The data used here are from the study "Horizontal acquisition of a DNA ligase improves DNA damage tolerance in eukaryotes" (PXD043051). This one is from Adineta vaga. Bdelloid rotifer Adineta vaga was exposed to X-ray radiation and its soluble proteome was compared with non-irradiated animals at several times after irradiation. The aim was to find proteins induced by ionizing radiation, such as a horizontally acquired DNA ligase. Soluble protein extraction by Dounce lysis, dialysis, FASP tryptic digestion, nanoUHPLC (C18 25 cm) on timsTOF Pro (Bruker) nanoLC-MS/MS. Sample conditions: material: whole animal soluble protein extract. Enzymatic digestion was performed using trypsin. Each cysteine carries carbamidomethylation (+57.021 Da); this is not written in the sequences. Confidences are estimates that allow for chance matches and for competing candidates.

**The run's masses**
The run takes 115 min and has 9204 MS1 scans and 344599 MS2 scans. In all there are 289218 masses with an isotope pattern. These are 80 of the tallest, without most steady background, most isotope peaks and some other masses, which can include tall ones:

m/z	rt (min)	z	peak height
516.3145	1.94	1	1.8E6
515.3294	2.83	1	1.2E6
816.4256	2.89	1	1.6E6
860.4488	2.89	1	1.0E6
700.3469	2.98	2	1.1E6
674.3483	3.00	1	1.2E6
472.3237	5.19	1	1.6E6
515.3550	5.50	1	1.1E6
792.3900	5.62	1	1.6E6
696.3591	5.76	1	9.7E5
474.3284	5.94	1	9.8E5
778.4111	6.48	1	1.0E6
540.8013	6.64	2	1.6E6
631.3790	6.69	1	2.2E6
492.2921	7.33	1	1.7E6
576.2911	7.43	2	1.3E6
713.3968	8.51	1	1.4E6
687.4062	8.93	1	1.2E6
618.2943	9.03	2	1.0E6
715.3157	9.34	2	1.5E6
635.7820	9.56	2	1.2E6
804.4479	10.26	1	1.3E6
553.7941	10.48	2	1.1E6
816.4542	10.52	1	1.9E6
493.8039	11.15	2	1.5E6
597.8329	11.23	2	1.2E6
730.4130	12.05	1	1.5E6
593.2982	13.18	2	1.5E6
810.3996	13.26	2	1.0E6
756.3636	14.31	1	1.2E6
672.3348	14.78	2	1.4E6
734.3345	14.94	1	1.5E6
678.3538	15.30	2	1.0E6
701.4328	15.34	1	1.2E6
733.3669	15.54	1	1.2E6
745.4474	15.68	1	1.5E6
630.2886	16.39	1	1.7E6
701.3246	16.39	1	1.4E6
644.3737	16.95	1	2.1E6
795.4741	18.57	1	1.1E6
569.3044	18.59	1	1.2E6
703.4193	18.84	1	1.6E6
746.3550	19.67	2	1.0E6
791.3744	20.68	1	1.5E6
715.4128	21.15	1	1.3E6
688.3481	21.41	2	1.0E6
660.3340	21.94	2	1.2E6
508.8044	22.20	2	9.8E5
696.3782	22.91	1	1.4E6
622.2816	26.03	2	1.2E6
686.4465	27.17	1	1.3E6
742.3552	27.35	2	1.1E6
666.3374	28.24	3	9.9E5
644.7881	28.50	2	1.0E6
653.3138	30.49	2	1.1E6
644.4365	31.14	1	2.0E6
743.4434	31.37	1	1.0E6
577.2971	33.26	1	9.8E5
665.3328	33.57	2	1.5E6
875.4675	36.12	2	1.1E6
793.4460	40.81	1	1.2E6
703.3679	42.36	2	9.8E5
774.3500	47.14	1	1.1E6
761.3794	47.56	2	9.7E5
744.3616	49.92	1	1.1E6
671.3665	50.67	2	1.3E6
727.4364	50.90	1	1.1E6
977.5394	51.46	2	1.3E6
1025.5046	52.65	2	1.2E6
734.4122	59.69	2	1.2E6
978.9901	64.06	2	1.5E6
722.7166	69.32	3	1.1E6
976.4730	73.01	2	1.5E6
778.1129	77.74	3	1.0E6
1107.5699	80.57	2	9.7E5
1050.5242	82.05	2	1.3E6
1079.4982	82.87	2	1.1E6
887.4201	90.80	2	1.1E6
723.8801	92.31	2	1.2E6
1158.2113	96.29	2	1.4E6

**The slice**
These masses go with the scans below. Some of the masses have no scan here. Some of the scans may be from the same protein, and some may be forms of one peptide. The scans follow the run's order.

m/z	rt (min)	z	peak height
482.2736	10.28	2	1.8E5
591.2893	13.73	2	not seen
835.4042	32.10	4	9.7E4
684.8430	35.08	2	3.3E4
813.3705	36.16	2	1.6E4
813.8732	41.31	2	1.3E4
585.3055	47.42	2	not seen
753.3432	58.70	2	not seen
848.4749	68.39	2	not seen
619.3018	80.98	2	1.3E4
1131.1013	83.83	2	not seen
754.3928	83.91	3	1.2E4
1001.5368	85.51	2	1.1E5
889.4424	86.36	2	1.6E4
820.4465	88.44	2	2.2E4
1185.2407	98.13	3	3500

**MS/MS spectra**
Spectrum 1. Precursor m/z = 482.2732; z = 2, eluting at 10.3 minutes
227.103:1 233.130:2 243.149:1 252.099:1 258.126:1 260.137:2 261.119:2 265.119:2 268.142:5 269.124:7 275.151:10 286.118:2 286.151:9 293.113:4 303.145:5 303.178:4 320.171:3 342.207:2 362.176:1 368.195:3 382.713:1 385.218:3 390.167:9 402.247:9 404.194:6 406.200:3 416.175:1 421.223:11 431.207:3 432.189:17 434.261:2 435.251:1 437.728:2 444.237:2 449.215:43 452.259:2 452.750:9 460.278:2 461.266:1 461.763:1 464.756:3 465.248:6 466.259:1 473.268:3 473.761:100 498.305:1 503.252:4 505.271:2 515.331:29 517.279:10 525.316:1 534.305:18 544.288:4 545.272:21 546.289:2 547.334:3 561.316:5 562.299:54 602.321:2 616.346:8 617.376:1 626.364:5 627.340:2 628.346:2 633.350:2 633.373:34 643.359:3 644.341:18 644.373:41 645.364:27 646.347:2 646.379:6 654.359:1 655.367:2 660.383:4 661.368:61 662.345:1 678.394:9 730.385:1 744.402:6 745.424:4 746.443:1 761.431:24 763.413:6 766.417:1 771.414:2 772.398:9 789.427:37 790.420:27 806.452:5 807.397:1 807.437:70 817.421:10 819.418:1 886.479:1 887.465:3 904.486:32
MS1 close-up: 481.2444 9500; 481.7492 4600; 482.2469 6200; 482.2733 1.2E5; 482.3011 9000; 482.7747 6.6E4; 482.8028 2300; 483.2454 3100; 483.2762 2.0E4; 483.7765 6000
Putative peptide: REYILNR (confidence 75%)
From: Uncharacterized protein (IZO911_LOCUS31173, A0A814ZNG5, Adineta steineri), if the peptide is right
Assignments:
- internal-EY-CO, 265.119
- b2-H2O, 268.142
- b2-NH3, 269.124
- b2, 286.151
- internal-EY, 293.113
- y3-NH3, 385.218
- y3, 402.247
- internal-EYI, 406.200
- a3, 421.223
- b3-H2O, 431.207
- b3-NH3, 432.189
- b3, 449.215
- precursor-H2O^2+, 473.268
- precursor-NH3^2+, 473.761
- y4-NH3, 498.305
- y4, 515.331
- a4, 534.305
- b4-H2O, 544.288
- b4-NH3, 545.272
- b4, 562.299
- y5-NH3, 661.368
- y5, 678.394
- a6, 761.431
- b6-H2O, 771.414
- b6-NH3, 772.398
- b6, 789.427
- y6, 807.437

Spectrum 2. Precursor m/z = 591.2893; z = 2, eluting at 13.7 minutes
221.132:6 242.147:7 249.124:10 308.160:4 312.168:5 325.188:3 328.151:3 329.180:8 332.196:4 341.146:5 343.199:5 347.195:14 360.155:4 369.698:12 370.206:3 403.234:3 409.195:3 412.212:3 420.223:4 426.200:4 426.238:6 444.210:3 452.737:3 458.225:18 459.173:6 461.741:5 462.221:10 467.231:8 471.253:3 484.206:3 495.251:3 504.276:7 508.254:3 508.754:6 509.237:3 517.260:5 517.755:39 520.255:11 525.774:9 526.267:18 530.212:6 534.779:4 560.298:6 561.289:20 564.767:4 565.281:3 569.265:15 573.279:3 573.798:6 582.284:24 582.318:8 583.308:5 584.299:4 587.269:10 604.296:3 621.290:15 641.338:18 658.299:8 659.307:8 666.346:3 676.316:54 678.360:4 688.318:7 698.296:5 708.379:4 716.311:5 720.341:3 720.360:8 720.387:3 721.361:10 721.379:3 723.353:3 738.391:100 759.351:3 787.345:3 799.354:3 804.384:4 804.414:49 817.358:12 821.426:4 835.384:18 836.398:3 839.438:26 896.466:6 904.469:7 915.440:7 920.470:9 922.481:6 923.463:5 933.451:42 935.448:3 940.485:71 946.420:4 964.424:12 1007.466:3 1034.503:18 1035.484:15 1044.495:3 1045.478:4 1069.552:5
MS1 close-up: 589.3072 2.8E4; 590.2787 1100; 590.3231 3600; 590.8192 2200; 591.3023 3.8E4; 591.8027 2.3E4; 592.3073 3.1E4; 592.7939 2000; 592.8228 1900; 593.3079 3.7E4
Putative peptide: none found

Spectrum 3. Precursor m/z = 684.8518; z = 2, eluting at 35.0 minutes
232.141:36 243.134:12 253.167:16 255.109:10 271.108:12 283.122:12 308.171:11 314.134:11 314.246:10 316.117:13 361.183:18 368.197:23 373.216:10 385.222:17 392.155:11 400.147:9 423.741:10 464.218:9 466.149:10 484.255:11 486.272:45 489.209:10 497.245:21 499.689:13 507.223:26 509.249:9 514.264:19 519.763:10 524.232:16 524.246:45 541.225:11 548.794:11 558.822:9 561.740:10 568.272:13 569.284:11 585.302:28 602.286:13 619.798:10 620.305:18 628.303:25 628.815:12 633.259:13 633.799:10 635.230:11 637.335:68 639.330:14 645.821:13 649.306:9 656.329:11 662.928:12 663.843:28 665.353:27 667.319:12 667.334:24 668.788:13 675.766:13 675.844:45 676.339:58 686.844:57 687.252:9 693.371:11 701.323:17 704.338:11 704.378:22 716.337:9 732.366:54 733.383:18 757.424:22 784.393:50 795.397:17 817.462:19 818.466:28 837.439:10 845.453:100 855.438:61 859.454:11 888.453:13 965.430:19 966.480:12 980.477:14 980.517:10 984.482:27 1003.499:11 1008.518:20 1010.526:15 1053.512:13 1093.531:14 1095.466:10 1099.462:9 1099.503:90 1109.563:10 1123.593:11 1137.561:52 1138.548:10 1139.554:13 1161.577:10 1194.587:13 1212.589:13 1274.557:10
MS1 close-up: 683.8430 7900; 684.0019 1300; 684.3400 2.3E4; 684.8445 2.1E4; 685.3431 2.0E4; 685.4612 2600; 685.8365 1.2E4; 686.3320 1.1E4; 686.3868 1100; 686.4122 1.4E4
Putative peptide: LRDEAFIYEGR (confidence 99%)
From: Alpha/beta hydrolase fold-3 domain-containing protein (EDS130_LOCUS9863, A0A813ZQ34, Adineta ricciae)
Assignments:
- y2, 232.141
- b2-NH3, 253.167
- internal-DEA, 316.117
- y3, 361.183
- b3-NH3, 368.197
- b3, 385.222
- a4, 486.272
- y4-NH3, 507.223
- b4, 514.264
- y4, 524.246
- b5-NH3, 568.272
- b9^2+, 569.284
- b5, 585.302
- y10-NH3^2+, 619.798
- y5-NH3, 620.305
- y10^2+, 628.303
- y5, 637.335
- precursor-H2O^2+, 675.844
- precursor-NH3^2+, 676.339
- a6, 704.378
- b6, 732.366
- y6, 784.393
- a7, 817.462
- b7, 845.453
- y7, 855.438
- y8-H2O, 966.480
- a8, 980.517
- y8, 984.482
- b8, 1008.518
- y9, 1099.503
- a9, 1109.563
- b9, 1137.561
- b10, 1194.587

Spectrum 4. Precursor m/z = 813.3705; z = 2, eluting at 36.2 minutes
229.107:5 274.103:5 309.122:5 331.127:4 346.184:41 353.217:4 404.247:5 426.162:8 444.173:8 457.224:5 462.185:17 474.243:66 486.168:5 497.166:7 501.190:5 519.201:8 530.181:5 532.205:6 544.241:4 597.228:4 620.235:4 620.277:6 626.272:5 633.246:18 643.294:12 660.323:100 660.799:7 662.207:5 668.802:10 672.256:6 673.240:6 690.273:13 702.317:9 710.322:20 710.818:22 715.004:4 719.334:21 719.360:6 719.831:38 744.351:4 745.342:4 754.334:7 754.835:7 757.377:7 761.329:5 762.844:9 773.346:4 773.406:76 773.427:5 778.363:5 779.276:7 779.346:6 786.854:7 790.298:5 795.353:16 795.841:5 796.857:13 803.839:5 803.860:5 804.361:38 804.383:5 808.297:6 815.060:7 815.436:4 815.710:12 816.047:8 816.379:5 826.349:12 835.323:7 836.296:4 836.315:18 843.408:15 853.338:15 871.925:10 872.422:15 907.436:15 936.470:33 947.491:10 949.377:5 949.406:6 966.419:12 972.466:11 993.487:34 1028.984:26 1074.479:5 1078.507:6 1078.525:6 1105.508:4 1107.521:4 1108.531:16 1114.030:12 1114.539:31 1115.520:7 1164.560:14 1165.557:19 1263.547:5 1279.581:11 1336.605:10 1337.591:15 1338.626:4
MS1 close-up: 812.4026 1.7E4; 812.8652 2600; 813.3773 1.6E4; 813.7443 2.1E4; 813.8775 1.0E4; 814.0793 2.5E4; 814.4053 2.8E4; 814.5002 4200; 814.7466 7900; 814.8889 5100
Putative peptide: TSTGDGNGYLWQGNR (confidence 99%)
From: Uncharacterized protein (EDS130_LOCUS31956, A0A815FHC8, Adineta ricciae)
Assignments:
- internal-TGD, 274.103
- internal-TGDG, 331.127
- y3, 346.184
- b5-H2O, 444.173
- y4-NH3, 457.224
- b5, 462.185
- y4, 474.243
- b6-H2O, 501.190
- b6, 519.201
- b7, 633.246
- y5-NH3, 643.294
- y5, 660.323
- y12^2+, 668.802
- b8-H2O, 672.256
- b8-NH3, 673.240
- b8, 690.273
- y13-H2O^2+, 710.322
- y13-NH3^2+, 710.818
- y13^2+, 719.334
- y14-NH3^2+, 754.334
- y14-NH3^2+ M+1, 754.835
- y14^2+, 762.844
- y6, 773.406
- precursor-H2O^2+, 804.361
- b9-H2O, 835.323
- b9-NH3, 836.315
- b9, 853.338
- y7, 936.470
- b10-NH3, 949.377
- b10, 966.419
- y8, 993.487
- y9, 1107.521
- y10, 1164.560
- y10 M+1, 1165.557
- b12-NH3, 1263.547
- y11, 1279.581
- y12, 1336.605
- b13, 1337.591

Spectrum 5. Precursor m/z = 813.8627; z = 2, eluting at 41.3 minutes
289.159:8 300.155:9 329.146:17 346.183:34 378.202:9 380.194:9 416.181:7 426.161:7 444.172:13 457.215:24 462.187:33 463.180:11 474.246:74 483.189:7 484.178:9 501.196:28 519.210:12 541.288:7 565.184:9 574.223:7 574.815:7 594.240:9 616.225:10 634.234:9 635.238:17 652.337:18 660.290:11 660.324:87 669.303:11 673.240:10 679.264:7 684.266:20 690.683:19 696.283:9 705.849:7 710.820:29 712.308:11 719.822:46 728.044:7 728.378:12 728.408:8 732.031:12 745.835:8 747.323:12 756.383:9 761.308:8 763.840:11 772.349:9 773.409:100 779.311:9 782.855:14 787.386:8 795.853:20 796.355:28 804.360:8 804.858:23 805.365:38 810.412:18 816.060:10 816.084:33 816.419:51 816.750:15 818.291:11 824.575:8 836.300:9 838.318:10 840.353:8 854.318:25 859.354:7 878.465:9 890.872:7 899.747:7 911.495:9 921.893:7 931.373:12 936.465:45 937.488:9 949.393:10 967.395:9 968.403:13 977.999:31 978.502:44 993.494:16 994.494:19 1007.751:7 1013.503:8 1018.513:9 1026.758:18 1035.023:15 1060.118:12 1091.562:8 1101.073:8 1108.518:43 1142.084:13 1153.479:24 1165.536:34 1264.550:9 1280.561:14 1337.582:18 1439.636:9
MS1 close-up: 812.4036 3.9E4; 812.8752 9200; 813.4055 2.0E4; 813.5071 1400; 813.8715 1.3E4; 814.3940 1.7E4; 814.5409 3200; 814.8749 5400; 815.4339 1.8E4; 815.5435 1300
Compared with scan 4, this peptide measures about 0.98 Da heavier. Recurring here: scan 4's b5, b6, y3, y4, y5, y6, y7 and y8. Moved by the same mass: that scan's b7 to 634.234, b9 to 854.318, b10 to 967.395, y9 to 1108.518, y10 to 1165.536.
Putative peptide: TSTGDGN(deam)GYLWQGNR (confidence 99%)
From: Uncharacterized protein (EDS130_LOCUS31956, A0A815FHC8, Adineta ricciae)
Assignments:
- y2, 289.159
- b4-H2O, 329.146
- y3, 346.183
- b5-H2O, 444.172
- y4-NH3, 457.215
- b5, 462.187
- y4, 474.246
- b6-H2O, 501.196
- b6, 519.210
- b7-H2O, 616.225
- b7, 634.234
- y12-H2O^2+, 660.290
- y5, 660.324
- y12^2+, 669.303
- b8-H2O, 673.240
- y13-H2O^2+, 710.820
- y13^2+, 719.822
- y6-NH3, 756.383
- y6, 773.409
- precursor-H2O^2+, 804.858
- precursor-H2O^2+ M+1, 805.365
- b9-H2O, 836.300
- b9, 854.318
- y7, 936.465
- b10-H2O, 949.393
- b10, 967.395
- y8, 993.494
- y8 M+1, 994.494
- y9, 1108.518
- b11, 1153.479
- y10, 1165.536
- y11, 1280.561
- y12, 1337.582

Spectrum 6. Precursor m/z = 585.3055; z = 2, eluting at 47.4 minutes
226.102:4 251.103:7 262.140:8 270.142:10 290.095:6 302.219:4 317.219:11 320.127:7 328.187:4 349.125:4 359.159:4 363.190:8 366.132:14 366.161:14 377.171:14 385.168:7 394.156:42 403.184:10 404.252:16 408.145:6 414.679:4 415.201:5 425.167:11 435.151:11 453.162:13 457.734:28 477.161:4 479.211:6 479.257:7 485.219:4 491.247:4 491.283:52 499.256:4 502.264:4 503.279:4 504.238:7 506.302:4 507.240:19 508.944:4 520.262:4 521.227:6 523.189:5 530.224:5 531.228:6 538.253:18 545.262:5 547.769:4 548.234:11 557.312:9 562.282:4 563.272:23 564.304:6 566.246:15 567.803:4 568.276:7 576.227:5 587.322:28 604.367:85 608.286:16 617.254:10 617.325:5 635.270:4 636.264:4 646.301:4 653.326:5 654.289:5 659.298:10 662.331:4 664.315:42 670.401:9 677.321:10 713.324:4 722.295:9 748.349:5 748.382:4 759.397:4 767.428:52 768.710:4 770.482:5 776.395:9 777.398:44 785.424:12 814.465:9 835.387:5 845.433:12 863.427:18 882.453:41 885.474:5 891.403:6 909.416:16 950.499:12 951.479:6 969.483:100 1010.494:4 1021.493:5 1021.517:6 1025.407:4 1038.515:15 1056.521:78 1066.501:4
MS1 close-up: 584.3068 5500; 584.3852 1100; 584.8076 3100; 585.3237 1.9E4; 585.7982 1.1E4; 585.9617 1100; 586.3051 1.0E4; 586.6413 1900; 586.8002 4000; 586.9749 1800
Putative peptide: LSSDYLSSLGK (confidence 99%)
From: Uncharacterized protein (EDS130_LOCUS31956, A0A815FHC8, Adineta ricciae)
Assignments:
- b3-H2O, 270.142
- y3, 317.219
- internal-SDY, 366.132
- b4-H2O, 385.168
- b4, 403.184
- y4, 404.252
- internal-SSDY, 453.162
- internal-SDYL, 479.211
- y5, 491.283
- a5, 538.253
- b5-H2O, 548.234
- b5, 566.246
- y6, 604.367
- b7-H2O, 748.349
- y7, 767.428
- b8-H2O, 835.387
- y8, 882.453
- y9-H2O, 951.479
- y9, 969.483
- y10-H2O, 1038.515
- y10, 1056.521

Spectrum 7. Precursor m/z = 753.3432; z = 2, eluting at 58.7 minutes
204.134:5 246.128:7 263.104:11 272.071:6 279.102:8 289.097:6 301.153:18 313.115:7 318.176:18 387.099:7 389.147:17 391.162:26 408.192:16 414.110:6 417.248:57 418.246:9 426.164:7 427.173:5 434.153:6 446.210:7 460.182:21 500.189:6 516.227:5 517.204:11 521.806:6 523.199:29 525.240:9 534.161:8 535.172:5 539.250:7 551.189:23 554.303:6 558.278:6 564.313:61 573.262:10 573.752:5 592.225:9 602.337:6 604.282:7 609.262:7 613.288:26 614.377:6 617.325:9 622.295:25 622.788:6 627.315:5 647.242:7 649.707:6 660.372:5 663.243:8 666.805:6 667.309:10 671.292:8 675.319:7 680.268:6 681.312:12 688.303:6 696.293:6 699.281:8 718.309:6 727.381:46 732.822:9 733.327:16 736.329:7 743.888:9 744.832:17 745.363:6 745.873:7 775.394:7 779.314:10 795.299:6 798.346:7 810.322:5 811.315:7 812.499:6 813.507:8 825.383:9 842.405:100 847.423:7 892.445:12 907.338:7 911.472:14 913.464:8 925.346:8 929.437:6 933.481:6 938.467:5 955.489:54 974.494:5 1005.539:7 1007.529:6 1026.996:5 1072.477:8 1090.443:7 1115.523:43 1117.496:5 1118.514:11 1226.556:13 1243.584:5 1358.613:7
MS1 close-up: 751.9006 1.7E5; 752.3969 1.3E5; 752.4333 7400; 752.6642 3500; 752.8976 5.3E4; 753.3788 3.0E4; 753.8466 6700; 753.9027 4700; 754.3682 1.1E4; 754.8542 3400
Putative peptide: no confident match

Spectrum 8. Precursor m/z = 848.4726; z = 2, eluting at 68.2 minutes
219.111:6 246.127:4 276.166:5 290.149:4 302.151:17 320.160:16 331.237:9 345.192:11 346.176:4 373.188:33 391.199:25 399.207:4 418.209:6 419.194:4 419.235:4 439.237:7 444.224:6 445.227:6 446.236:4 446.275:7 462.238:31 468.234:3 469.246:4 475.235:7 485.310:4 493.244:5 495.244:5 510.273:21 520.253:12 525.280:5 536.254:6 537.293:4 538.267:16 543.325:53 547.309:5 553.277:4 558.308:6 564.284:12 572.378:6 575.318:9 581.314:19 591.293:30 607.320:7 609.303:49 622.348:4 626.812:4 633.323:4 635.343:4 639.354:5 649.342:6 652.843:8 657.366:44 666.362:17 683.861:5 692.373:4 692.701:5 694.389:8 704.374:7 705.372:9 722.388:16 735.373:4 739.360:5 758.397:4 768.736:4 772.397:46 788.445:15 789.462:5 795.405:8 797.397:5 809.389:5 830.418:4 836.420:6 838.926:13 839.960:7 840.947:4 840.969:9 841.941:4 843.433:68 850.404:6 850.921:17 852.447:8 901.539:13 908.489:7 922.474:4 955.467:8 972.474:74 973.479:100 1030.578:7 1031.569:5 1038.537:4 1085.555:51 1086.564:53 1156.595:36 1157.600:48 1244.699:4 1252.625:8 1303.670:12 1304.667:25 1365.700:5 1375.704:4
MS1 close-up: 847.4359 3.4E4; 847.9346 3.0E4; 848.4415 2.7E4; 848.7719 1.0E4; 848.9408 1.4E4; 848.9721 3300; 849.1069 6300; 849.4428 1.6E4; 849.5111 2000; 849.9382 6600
Putative peptide: KFNYLELSEQIALK (confidence 90%)
From: Peptidase M16C associated domain-containing protein (EDS130_LOCUS10609, A0A814AUR1, Adineta ricciae)
Assignments:
- b2, 276.166
- y3, 331.237
- b3-NH3, 373.188
- b7-NH3^2+, 446.236
- a4, 525.280
- b4-NH3, 536.254
- b4, 553.277
- y5, 572.378
- b10^2+, 626.812
- b5-NH3, 649.342
- b5, 666.362
- y7, 788.445
- b6, 795.405
- precursor-NH3^2+, 839.960
- y8, 901.539
- b7, 908.489
- y9, 1030.578
- b10, 1252.625
- b11, 1365.700

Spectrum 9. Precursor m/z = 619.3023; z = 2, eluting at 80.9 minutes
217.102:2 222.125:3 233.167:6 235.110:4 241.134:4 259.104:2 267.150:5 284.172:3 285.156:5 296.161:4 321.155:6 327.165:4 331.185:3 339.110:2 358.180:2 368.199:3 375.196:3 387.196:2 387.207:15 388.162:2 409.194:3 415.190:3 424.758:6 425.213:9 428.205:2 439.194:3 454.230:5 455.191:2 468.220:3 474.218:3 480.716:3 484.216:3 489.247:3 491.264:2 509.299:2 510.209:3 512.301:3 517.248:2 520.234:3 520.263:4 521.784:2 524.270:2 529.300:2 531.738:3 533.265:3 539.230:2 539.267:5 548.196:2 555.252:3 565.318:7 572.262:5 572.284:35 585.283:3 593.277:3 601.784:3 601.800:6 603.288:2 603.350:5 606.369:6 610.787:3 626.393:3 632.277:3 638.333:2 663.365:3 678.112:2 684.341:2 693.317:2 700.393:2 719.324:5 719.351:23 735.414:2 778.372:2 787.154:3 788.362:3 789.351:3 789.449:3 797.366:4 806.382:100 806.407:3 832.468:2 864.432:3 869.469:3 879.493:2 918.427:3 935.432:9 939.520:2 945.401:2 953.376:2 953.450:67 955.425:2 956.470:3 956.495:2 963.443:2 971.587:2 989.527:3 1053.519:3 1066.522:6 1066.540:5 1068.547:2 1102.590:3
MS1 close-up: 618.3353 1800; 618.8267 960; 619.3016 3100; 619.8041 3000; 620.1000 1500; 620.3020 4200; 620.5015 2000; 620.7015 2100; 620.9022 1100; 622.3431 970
Putative peptide: GNLFSFFSYR (confidence 99%)
From: Peptidase M16C associated domain-containing protein (EDS130_LOCUS10609, A0A814AUR1, Adineta ricciae)
Assignments:
- internal-FS, 235.110
- b3-H2O, 267.150
- b3, 285.156
- y2-NH3, 321.155
- y3, 425.213
- y7-H2O^2+, 468.220
- y4-NH3, 555.252
- y4, 572.284
- precursor-NH3^2+, 610.787
- y5, 719.351
- y6-H2O, 788.362
- y6-NH3, 789.351
- y6, 806.382
- y7-H2O, 935.432
- y7, 953.450
- y8, 1066.540

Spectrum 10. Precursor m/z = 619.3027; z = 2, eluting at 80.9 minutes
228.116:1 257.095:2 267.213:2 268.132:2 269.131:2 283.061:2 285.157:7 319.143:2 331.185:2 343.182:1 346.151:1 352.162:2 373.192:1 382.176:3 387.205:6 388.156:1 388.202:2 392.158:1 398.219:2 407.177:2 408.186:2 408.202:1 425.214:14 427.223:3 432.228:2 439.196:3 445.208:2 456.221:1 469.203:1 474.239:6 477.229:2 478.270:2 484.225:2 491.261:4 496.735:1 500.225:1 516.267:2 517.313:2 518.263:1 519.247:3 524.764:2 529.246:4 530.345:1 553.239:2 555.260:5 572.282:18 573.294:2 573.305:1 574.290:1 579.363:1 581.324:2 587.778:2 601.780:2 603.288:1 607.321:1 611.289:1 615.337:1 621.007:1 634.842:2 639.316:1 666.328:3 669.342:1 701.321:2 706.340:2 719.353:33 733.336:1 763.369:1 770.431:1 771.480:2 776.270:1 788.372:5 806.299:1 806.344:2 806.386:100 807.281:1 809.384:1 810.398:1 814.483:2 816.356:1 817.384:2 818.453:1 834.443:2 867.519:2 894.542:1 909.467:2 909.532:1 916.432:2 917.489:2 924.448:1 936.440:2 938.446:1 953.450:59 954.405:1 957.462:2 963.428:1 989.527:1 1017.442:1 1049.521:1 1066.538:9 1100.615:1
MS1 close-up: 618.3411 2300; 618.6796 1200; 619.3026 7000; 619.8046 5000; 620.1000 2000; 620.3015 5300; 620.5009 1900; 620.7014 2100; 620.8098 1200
Same precursor as scan 9 and at about the same time. Shared peaks include that scan's b3, y3, y4, y5, y6, y7 and y8.
Putative peptide: GNLFSFFSYR (confidence 99%)
From: Peptidase M16C associated domain-containing protein (EDS130_LOCUS10609, A0A814AUR1, Adineta ricciae)
Assignments:
- b3-NH3, 268.132
- b3, 285.157
- internal-FSF, 382.176
- y3-NH3, 408.186
- y3, 425.214
- b4, 432.228
- y7^2+, 477.229
- y8-H2O^2+, 524.764
- internal-FSFF, 529.246
- y4-NH3, 555.260
- y4, 572.282
- b6, 666.328
- y5, 719.353
- y6-H2O, 788.372
- y6, 806.386
- y7-NH3, 936.440
- y7, 953.450
- y8-NH3, 1049.521
- y8, 1066.538

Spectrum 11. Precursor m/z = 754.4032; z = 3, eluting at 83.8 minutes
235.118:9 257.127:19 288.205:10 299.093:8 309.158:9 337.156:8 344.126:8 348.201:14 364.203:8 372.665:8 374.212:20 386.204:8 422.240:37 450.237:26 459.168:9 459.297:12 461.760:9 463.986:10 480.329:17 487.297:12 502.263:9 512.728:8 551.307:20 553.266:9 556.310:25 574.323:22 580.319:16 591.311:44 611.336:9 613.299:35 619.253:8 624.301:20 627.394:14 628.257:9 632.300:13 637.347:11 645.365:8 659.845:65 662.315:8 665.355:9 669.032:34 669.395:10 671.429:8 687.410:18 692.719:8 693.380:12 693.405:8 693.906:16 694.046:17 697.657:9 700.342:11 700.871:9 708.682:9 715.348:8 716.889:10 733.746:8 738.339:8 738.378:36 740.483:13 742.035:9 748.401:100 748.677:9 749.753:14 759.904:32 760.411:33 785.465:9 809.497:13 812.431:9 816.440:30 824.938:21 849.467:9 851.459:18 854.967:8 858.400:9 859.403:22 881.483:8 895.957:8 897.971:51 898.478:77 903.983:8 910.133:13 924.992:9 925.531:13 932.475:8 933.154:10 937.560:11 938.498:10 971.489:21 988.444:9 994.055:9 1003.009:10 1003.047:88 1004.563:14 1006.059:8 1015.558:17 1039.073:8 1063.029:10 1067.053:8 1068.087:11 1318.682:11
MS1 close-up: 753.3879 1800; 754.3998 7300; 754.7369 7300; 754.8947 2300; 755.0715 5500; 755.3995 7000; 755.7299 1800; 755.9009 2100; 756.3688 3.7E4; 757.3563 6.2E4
Putative peptide: QGAPIYISLPHLLYAADQYK (confidence 99%)
From: Lysosome membrane protein 2 (JYZ213_LOCUS17705, A0A819IZJ5, Adineta steineri)
Assignments:
- b3, 257.127
- b4-NH3, 337.156
- b5-NH3, 450.237
- internal-PIYI, 487.297
- y4, 553.266
- internal-PIYIS, 574.323
- b11-H2O^2+, 580.319
- b6-NH3, 613.299
- y5, 624.301
- b12-NH3^2+, 637.347
- y11^2+, 659.845
- y17^3+, 669.032
- internal-PIYISL, 687.410
- b13-H2O^2+, 693.405
- b13-NH3^2+, 693.906
- precursor-H2O^3+, 748.401
- y13^2+, 759.904
- y13^2+ M+1, 760.411
- b8-H2O, 812.431
- y14^2+, 816.440
- b16^2+, 854.967
- y7, 858.400
- y15^2+, 897.971
- y15^2+ M+1, 898.478
- b17-NH3^2+, 903.983
- b9-H2O, 925.531
- y8, 971.489
- y17-H2O^2+, 994.055
- y17^2+, 1003.047
- y19^2+, 1067.053
- y11, 1318.682

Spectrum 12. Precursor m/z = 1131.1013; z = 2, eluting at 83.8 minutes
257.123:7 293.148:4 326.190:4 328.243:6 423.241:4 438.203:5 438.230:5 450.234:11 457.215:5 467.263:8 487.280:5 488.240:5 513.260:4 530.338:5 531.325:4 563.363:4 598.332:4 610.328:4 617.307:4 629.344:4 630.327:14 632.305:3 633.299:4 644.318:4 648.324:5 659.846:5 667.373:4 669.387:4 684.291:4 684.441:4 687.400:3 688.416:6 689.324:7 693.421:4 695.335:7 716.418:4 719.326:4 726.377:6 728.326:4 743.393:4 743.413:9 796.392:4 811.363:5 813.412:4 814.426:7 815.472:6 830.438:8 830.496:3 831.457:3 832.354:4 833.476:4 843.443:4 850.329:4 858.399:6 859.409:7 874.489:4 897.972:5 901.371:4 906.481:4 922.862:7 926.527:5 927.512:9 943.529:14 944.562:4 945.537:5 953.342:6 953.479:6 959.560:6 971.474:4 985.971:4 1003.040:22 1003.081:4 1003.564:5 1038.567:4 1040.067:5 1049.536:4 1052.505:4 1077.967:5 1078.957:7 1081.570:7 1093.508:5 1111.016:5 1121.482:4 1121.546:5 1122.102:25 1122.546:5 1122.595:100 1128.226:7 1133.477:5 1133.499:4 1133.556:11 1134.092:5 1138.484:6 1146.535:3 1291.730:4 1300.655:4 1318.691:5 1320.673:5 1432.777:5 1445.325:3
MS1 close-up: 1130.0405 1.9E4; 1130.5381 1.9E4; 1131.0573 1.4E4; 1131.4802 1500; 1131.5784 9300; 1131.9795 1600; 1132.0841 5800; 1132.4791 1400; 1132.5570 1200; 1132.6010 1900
The same neutral mass as scan 11, in a different charge state and at about the same time. The peaks in common include that scan's b3, y7, y8, y11, y11^2+, y15^2+ and y17^2+.
Putative peptide: QGAPIYISLPHLLYAADQYK (confidence 99%)
From: Lysosome membrane protein 2 (JYZ213_LOCUS17705, A0A819IZJ5, Adineta steineri)
Assignments:
- b3, 257.123
- y2-NH3, 293.148
- y3, 438.230
- b5-NH3, 450.234
- b5, 467.263
- b6, 630.327
- y11^2+, 659.846
- y6, 695.335
- b7-NH3, 726.377
- b7, 743.413
- b8-NH3, 813.412
- b8, 830.438
- y7, 858.399
- y15^2+, 897.972
- b9, 943.529
- y8-H2O, 953.479
- y8, 971.474
- y17^2+, 1003.040
- y18^2+, 1038.567
- b19-NH3^2+, 1049.536
- precursor-H2O^2+, 1122.102
- precursor-NH3^2+, 1122.595
- y11-H2O, 1300.655
- y11, 1318.691

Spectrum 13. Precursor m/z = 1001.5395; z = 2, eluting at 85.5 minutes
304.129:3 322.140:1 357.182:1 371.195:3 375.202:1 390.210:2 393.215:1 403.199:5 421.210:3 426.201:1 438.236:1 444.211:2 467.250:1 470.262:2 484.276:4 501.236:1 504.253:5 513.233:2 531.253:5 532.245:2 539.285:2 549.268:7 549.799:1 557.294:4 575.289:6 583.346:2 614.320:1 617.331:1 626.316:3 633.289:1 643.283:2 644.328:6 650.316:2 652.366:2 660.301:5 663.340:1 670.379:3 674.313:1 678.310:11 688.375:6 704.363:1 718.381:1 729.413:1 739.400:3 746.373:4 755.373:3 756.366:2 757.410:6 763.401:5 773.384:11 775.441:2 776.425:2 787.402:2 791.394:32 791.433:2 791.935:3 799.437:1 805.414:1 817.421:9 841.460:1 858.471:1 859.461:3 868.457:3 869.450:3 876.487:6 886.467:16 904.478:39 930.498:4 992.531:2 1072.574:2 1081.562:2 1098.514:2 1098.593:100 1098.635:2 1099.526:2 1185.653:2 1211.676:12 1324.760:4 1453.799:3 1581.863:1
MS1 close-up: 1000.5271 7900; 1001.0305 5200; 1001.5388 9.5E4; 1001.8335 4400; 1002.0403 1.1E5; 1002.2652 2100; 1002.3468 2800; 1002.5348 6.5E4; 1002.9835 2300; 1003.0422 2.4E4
Putative peptide: LSSVQEFIPALELANSQR (confidence 75%)
Assignments:
- y3, 390.210
- internal-SVQE, 444.211
- y4, 504.253
- y10^2+, 549.799
- y5, 575.289
- b6-H2O, 626.316
- b6, 644.328
- y6, 688.375
- a7, 763.401
- b7-H2O, 773.384
- b7, 791.394
- y7, 817.421
- a8, 876.487
- b8-H2O, 886.467
- b8, 904.478
- y8, 930.498
- precursor-H2O^2+, 992.531
- b10, 1072.574
- y10-NH3, 1081.562
- y10, 1098.593
- b11, 1185.653
- y11, 1211.676

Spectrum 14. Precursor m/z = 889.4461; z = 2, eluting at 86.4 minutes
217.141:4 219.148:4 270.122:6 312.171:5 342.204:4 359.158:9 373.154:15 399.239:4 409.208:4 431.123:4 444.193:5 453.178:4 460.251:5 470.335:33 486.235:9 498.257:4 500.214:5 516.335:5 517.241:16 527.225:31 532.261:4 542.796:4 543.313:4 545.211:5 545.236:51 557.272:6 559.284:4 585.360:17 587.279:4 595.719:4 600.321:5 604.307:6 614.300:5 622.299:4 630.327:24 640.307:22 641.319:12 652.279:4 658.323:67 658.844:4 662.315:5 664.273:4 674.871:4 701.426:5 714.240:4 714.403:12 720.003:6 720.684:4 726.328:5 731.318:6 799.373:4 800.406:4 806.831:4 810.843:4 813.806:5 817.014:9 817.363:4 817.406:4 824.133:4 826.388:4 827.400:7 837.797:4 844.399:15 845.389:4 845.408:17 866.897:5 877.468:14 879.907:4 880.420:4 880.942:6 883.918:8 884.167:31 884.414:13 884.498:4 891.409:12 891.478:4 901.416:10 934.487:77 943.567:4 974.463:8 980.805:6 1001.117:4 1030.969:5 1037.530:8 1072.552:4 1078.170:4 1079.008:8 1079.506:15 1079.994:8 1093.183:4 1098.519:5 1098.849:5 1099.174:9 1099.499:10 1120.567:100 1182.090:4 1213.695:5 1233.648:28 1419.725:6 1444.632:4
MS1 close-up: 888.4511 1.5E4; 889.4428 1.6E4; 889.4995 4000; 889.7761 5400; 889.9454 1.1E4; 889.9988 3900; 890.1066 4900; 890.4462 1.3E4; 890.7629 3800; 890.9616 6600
Putative peptide: TAGEWIWGYEDPLLK (confidence 99%)
From: Lysosome membrane protein 2 (JYZ213_LOCUS17705, A0A819IZJ5, Adineta steineri)
Assignments:
- b4, 359.158
- internal-GEW, 373.154
- y4, 470.335
- internal-GEWI, 486.235
- a5, 517.241
- b5-H2O, 527.225
- b5, 545.236
- y5, 585.360
- a6, 630.327
- b6-H2O, 640.307
- b6, 658.323
- y6, 714.403
- b7-H2O, 826.388
- b7, 844.399
- y7, 877.468
- b8, 901.416
- y8, 934.487
- y9, 1120.567
- y10, 1233.648
- y11, 1419.725

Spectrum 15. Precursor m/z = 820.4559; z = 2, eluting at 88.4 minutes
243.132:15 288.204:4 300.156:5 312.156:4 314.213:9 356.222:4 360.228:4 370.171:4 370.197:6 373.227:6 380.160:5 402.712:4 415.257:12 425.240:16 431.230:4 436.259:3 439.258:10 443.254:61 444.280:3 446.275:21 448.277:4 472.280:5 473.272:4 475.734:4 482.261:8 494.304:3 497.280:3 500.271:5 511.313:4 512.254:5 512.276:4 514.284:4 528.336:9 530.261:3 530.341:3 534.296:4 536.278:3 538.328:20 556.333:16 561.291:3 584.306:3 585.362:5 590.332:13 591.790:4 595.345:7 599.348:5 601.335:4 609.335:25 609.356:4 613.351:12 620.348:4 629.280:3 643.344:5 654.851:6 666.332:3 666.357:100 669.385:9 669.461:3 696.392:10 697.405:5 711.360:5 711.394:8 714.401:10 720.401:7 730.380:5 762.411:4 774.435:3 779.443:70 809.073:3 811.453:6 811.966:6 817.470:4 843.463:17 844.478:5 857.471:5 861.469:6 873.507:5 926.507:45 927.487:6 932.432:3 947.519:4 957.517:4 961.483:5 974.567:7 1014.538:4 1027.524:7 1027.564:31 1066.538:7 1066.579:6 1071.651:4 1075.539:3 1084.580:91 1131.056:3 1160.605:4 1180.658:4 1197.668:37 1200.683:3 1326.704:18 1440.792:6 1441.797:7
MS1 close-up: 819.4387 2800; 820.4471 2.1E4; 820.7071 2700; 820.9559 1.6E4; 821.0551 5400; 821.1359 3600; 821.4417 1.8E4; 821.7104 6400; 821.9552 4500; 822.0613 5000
Putative peptide: TVLELGTFLGYSALR (confidence 99%)
From: catechol O-methyltransferase (QVE165_LOCUS17861, A0A814KTV3, Adineta steineri)
Assignments:
- internal-LE, 243.132
- y2, 288.204
- internal-ELG, 300.156
- b3, 314.213
- a4, 415.257
- b4-H2O, 425.240
- b4, 443.254
- y4, 446.275
- y9^2+, 514.284
- b5-H2O, 538.328
- b5, 556.333
- a6, 585.362
- y11-H2O^2+, 590.332
- b6-H2O, 595.345
- y5, 609.335
- b6, 613.351
- y12-H2O^2+, 654.851
- y6, 666.357
- b7-H2O, 696.392
- y13-H2O^2+, 711.394
- b7, 714.401
- y13^2+, 720.401
- y7-NH3, 762.411
- y7, 779.443
- precursor-H2O^2+, 811.453
- b8-H2O, 843.463
- b8, 861.469
- y8, 926.507
- b9, 974.567
- y9, 1027.564
- y10-H2O, 1066.579
- y10, 1084.580
- y11-NH3, 1180.658
- y11, 1197.668
- y12, 1326.704

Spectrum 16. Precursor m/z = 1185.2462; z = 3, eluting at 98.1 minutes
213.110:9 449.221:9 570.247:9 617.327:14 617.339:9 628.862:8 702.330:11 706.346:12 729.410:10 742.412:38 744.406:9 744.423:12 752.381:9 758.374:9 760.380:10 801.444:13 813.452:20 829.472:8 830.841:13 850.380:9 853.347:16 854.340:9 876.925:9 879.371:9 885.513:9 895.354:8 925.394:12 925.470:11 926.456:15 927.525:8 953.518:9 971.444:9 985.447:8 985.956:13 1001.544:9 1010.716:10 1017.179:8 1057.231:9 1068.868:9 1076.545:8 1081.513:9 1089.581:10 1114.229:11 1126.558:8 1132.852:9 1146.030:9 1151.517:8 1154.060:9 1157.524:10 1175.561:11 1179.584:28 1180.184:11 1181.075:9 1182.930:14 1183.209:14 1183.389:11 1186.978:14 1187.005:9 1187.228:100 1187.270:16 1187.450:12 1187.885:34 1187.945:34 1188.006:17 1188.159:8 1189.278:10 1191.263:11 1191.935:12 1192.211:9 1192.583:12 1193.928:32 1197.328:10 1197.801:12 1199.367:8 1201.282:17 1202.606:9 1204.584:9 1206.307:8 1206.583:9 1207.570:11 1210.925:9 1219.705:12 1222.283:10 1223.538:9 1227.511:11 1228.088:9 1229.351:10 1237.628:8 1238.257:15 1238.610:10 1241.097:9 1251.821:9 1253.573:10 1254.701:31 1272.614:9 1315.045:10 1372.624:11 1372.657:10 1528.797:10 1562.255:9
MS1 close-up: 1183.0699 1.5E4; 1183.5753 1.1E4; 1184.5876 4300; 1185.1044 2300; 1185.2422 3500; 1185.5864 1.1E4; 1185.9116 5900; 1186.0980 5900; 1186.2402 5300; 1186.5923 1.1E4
Putative peptide: not identified

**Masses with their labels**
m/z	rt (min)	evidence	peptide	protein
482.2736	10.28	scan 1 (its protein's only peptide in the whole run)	REYILNR (uncertain)	Uncharacterized protein (A0A814ZNG5), if the peptide is right (rests on one peptide)
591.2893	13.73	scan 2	unassigned	-
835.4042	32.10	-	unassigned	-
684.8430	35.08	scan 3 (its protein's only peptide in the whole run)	LRDEAFIYEGR	Alpha/beta hydrolase fold-3 domain-containing protein (A0A813ZQ34) (rests on one peptide)
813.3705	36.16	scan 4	TSTGDGNGYLWQGNR	Uncharacterized protein (A0A815FHC8)
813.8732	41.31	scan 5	TSTGDGN(deam)GYLWQGNR	Uncharacterized protein (A0A815FHC8)
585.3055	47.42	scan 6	LSSDYLSSLGK	Uncharacterized protein (A0A815FHC8)
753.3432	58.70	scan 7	unassigned	-
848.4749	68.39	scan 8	KFNYLELSEQIALK	Peptidase M16C associated domain-containing protein (A0A814AUR1)
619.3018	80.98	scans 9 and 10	GNLFSFFSYR	Peptidase M16C associated domain-containing protein (A0A814AUR1)
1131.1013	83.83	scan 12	QGAPIYISLPHLLYAADQYK	Lysosome membrane protein 2 (A0A819IZJ5)
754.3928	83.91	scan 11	QGAPIYISLPHLLYAADQYK	Lysosome membrane protein 2 (A0A819IZJ5)
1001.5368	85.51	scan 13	LSSVQEFIPALELANSQR (uncertain)	-
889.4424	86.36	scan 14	TAGEWIWGYEDPLLK	Lysosome membrane protein 2 (A0A819IZJ5)
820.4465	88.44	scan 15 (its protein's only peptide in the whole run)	TVLELGTFLGYSALR	catechol O-methyltransferase (A0A814KTV3) (rests on one peptide)
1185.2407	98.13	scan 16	unassigned	-

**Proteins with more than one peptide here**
- Scans 4, 5 and 6: 2 peptides of Uncharacterized protein (EDS130_LOCUS31956, A0A815FHC8, Adineta ricciae). These scans cover residues 215-225 and 300-314 of its 358 residues.
- Scans 8, 9 and 10: 2 peptides of Peptidase M16C associated domain-containing protein (EDS130_LOCUS10609, A0A814AUR1, Adineta ricciae). These scans cover residues 18-31 and 287-296 of its 549 residues.
- Scans 11, 12 and 14: 2 peptides of Lysosome membrane protein 2 (JYZ213_LOCUS17705, A0A819IZJ5, Adineta steineri). These scans cover residues 175-189 and 339-358 of its 493 residues.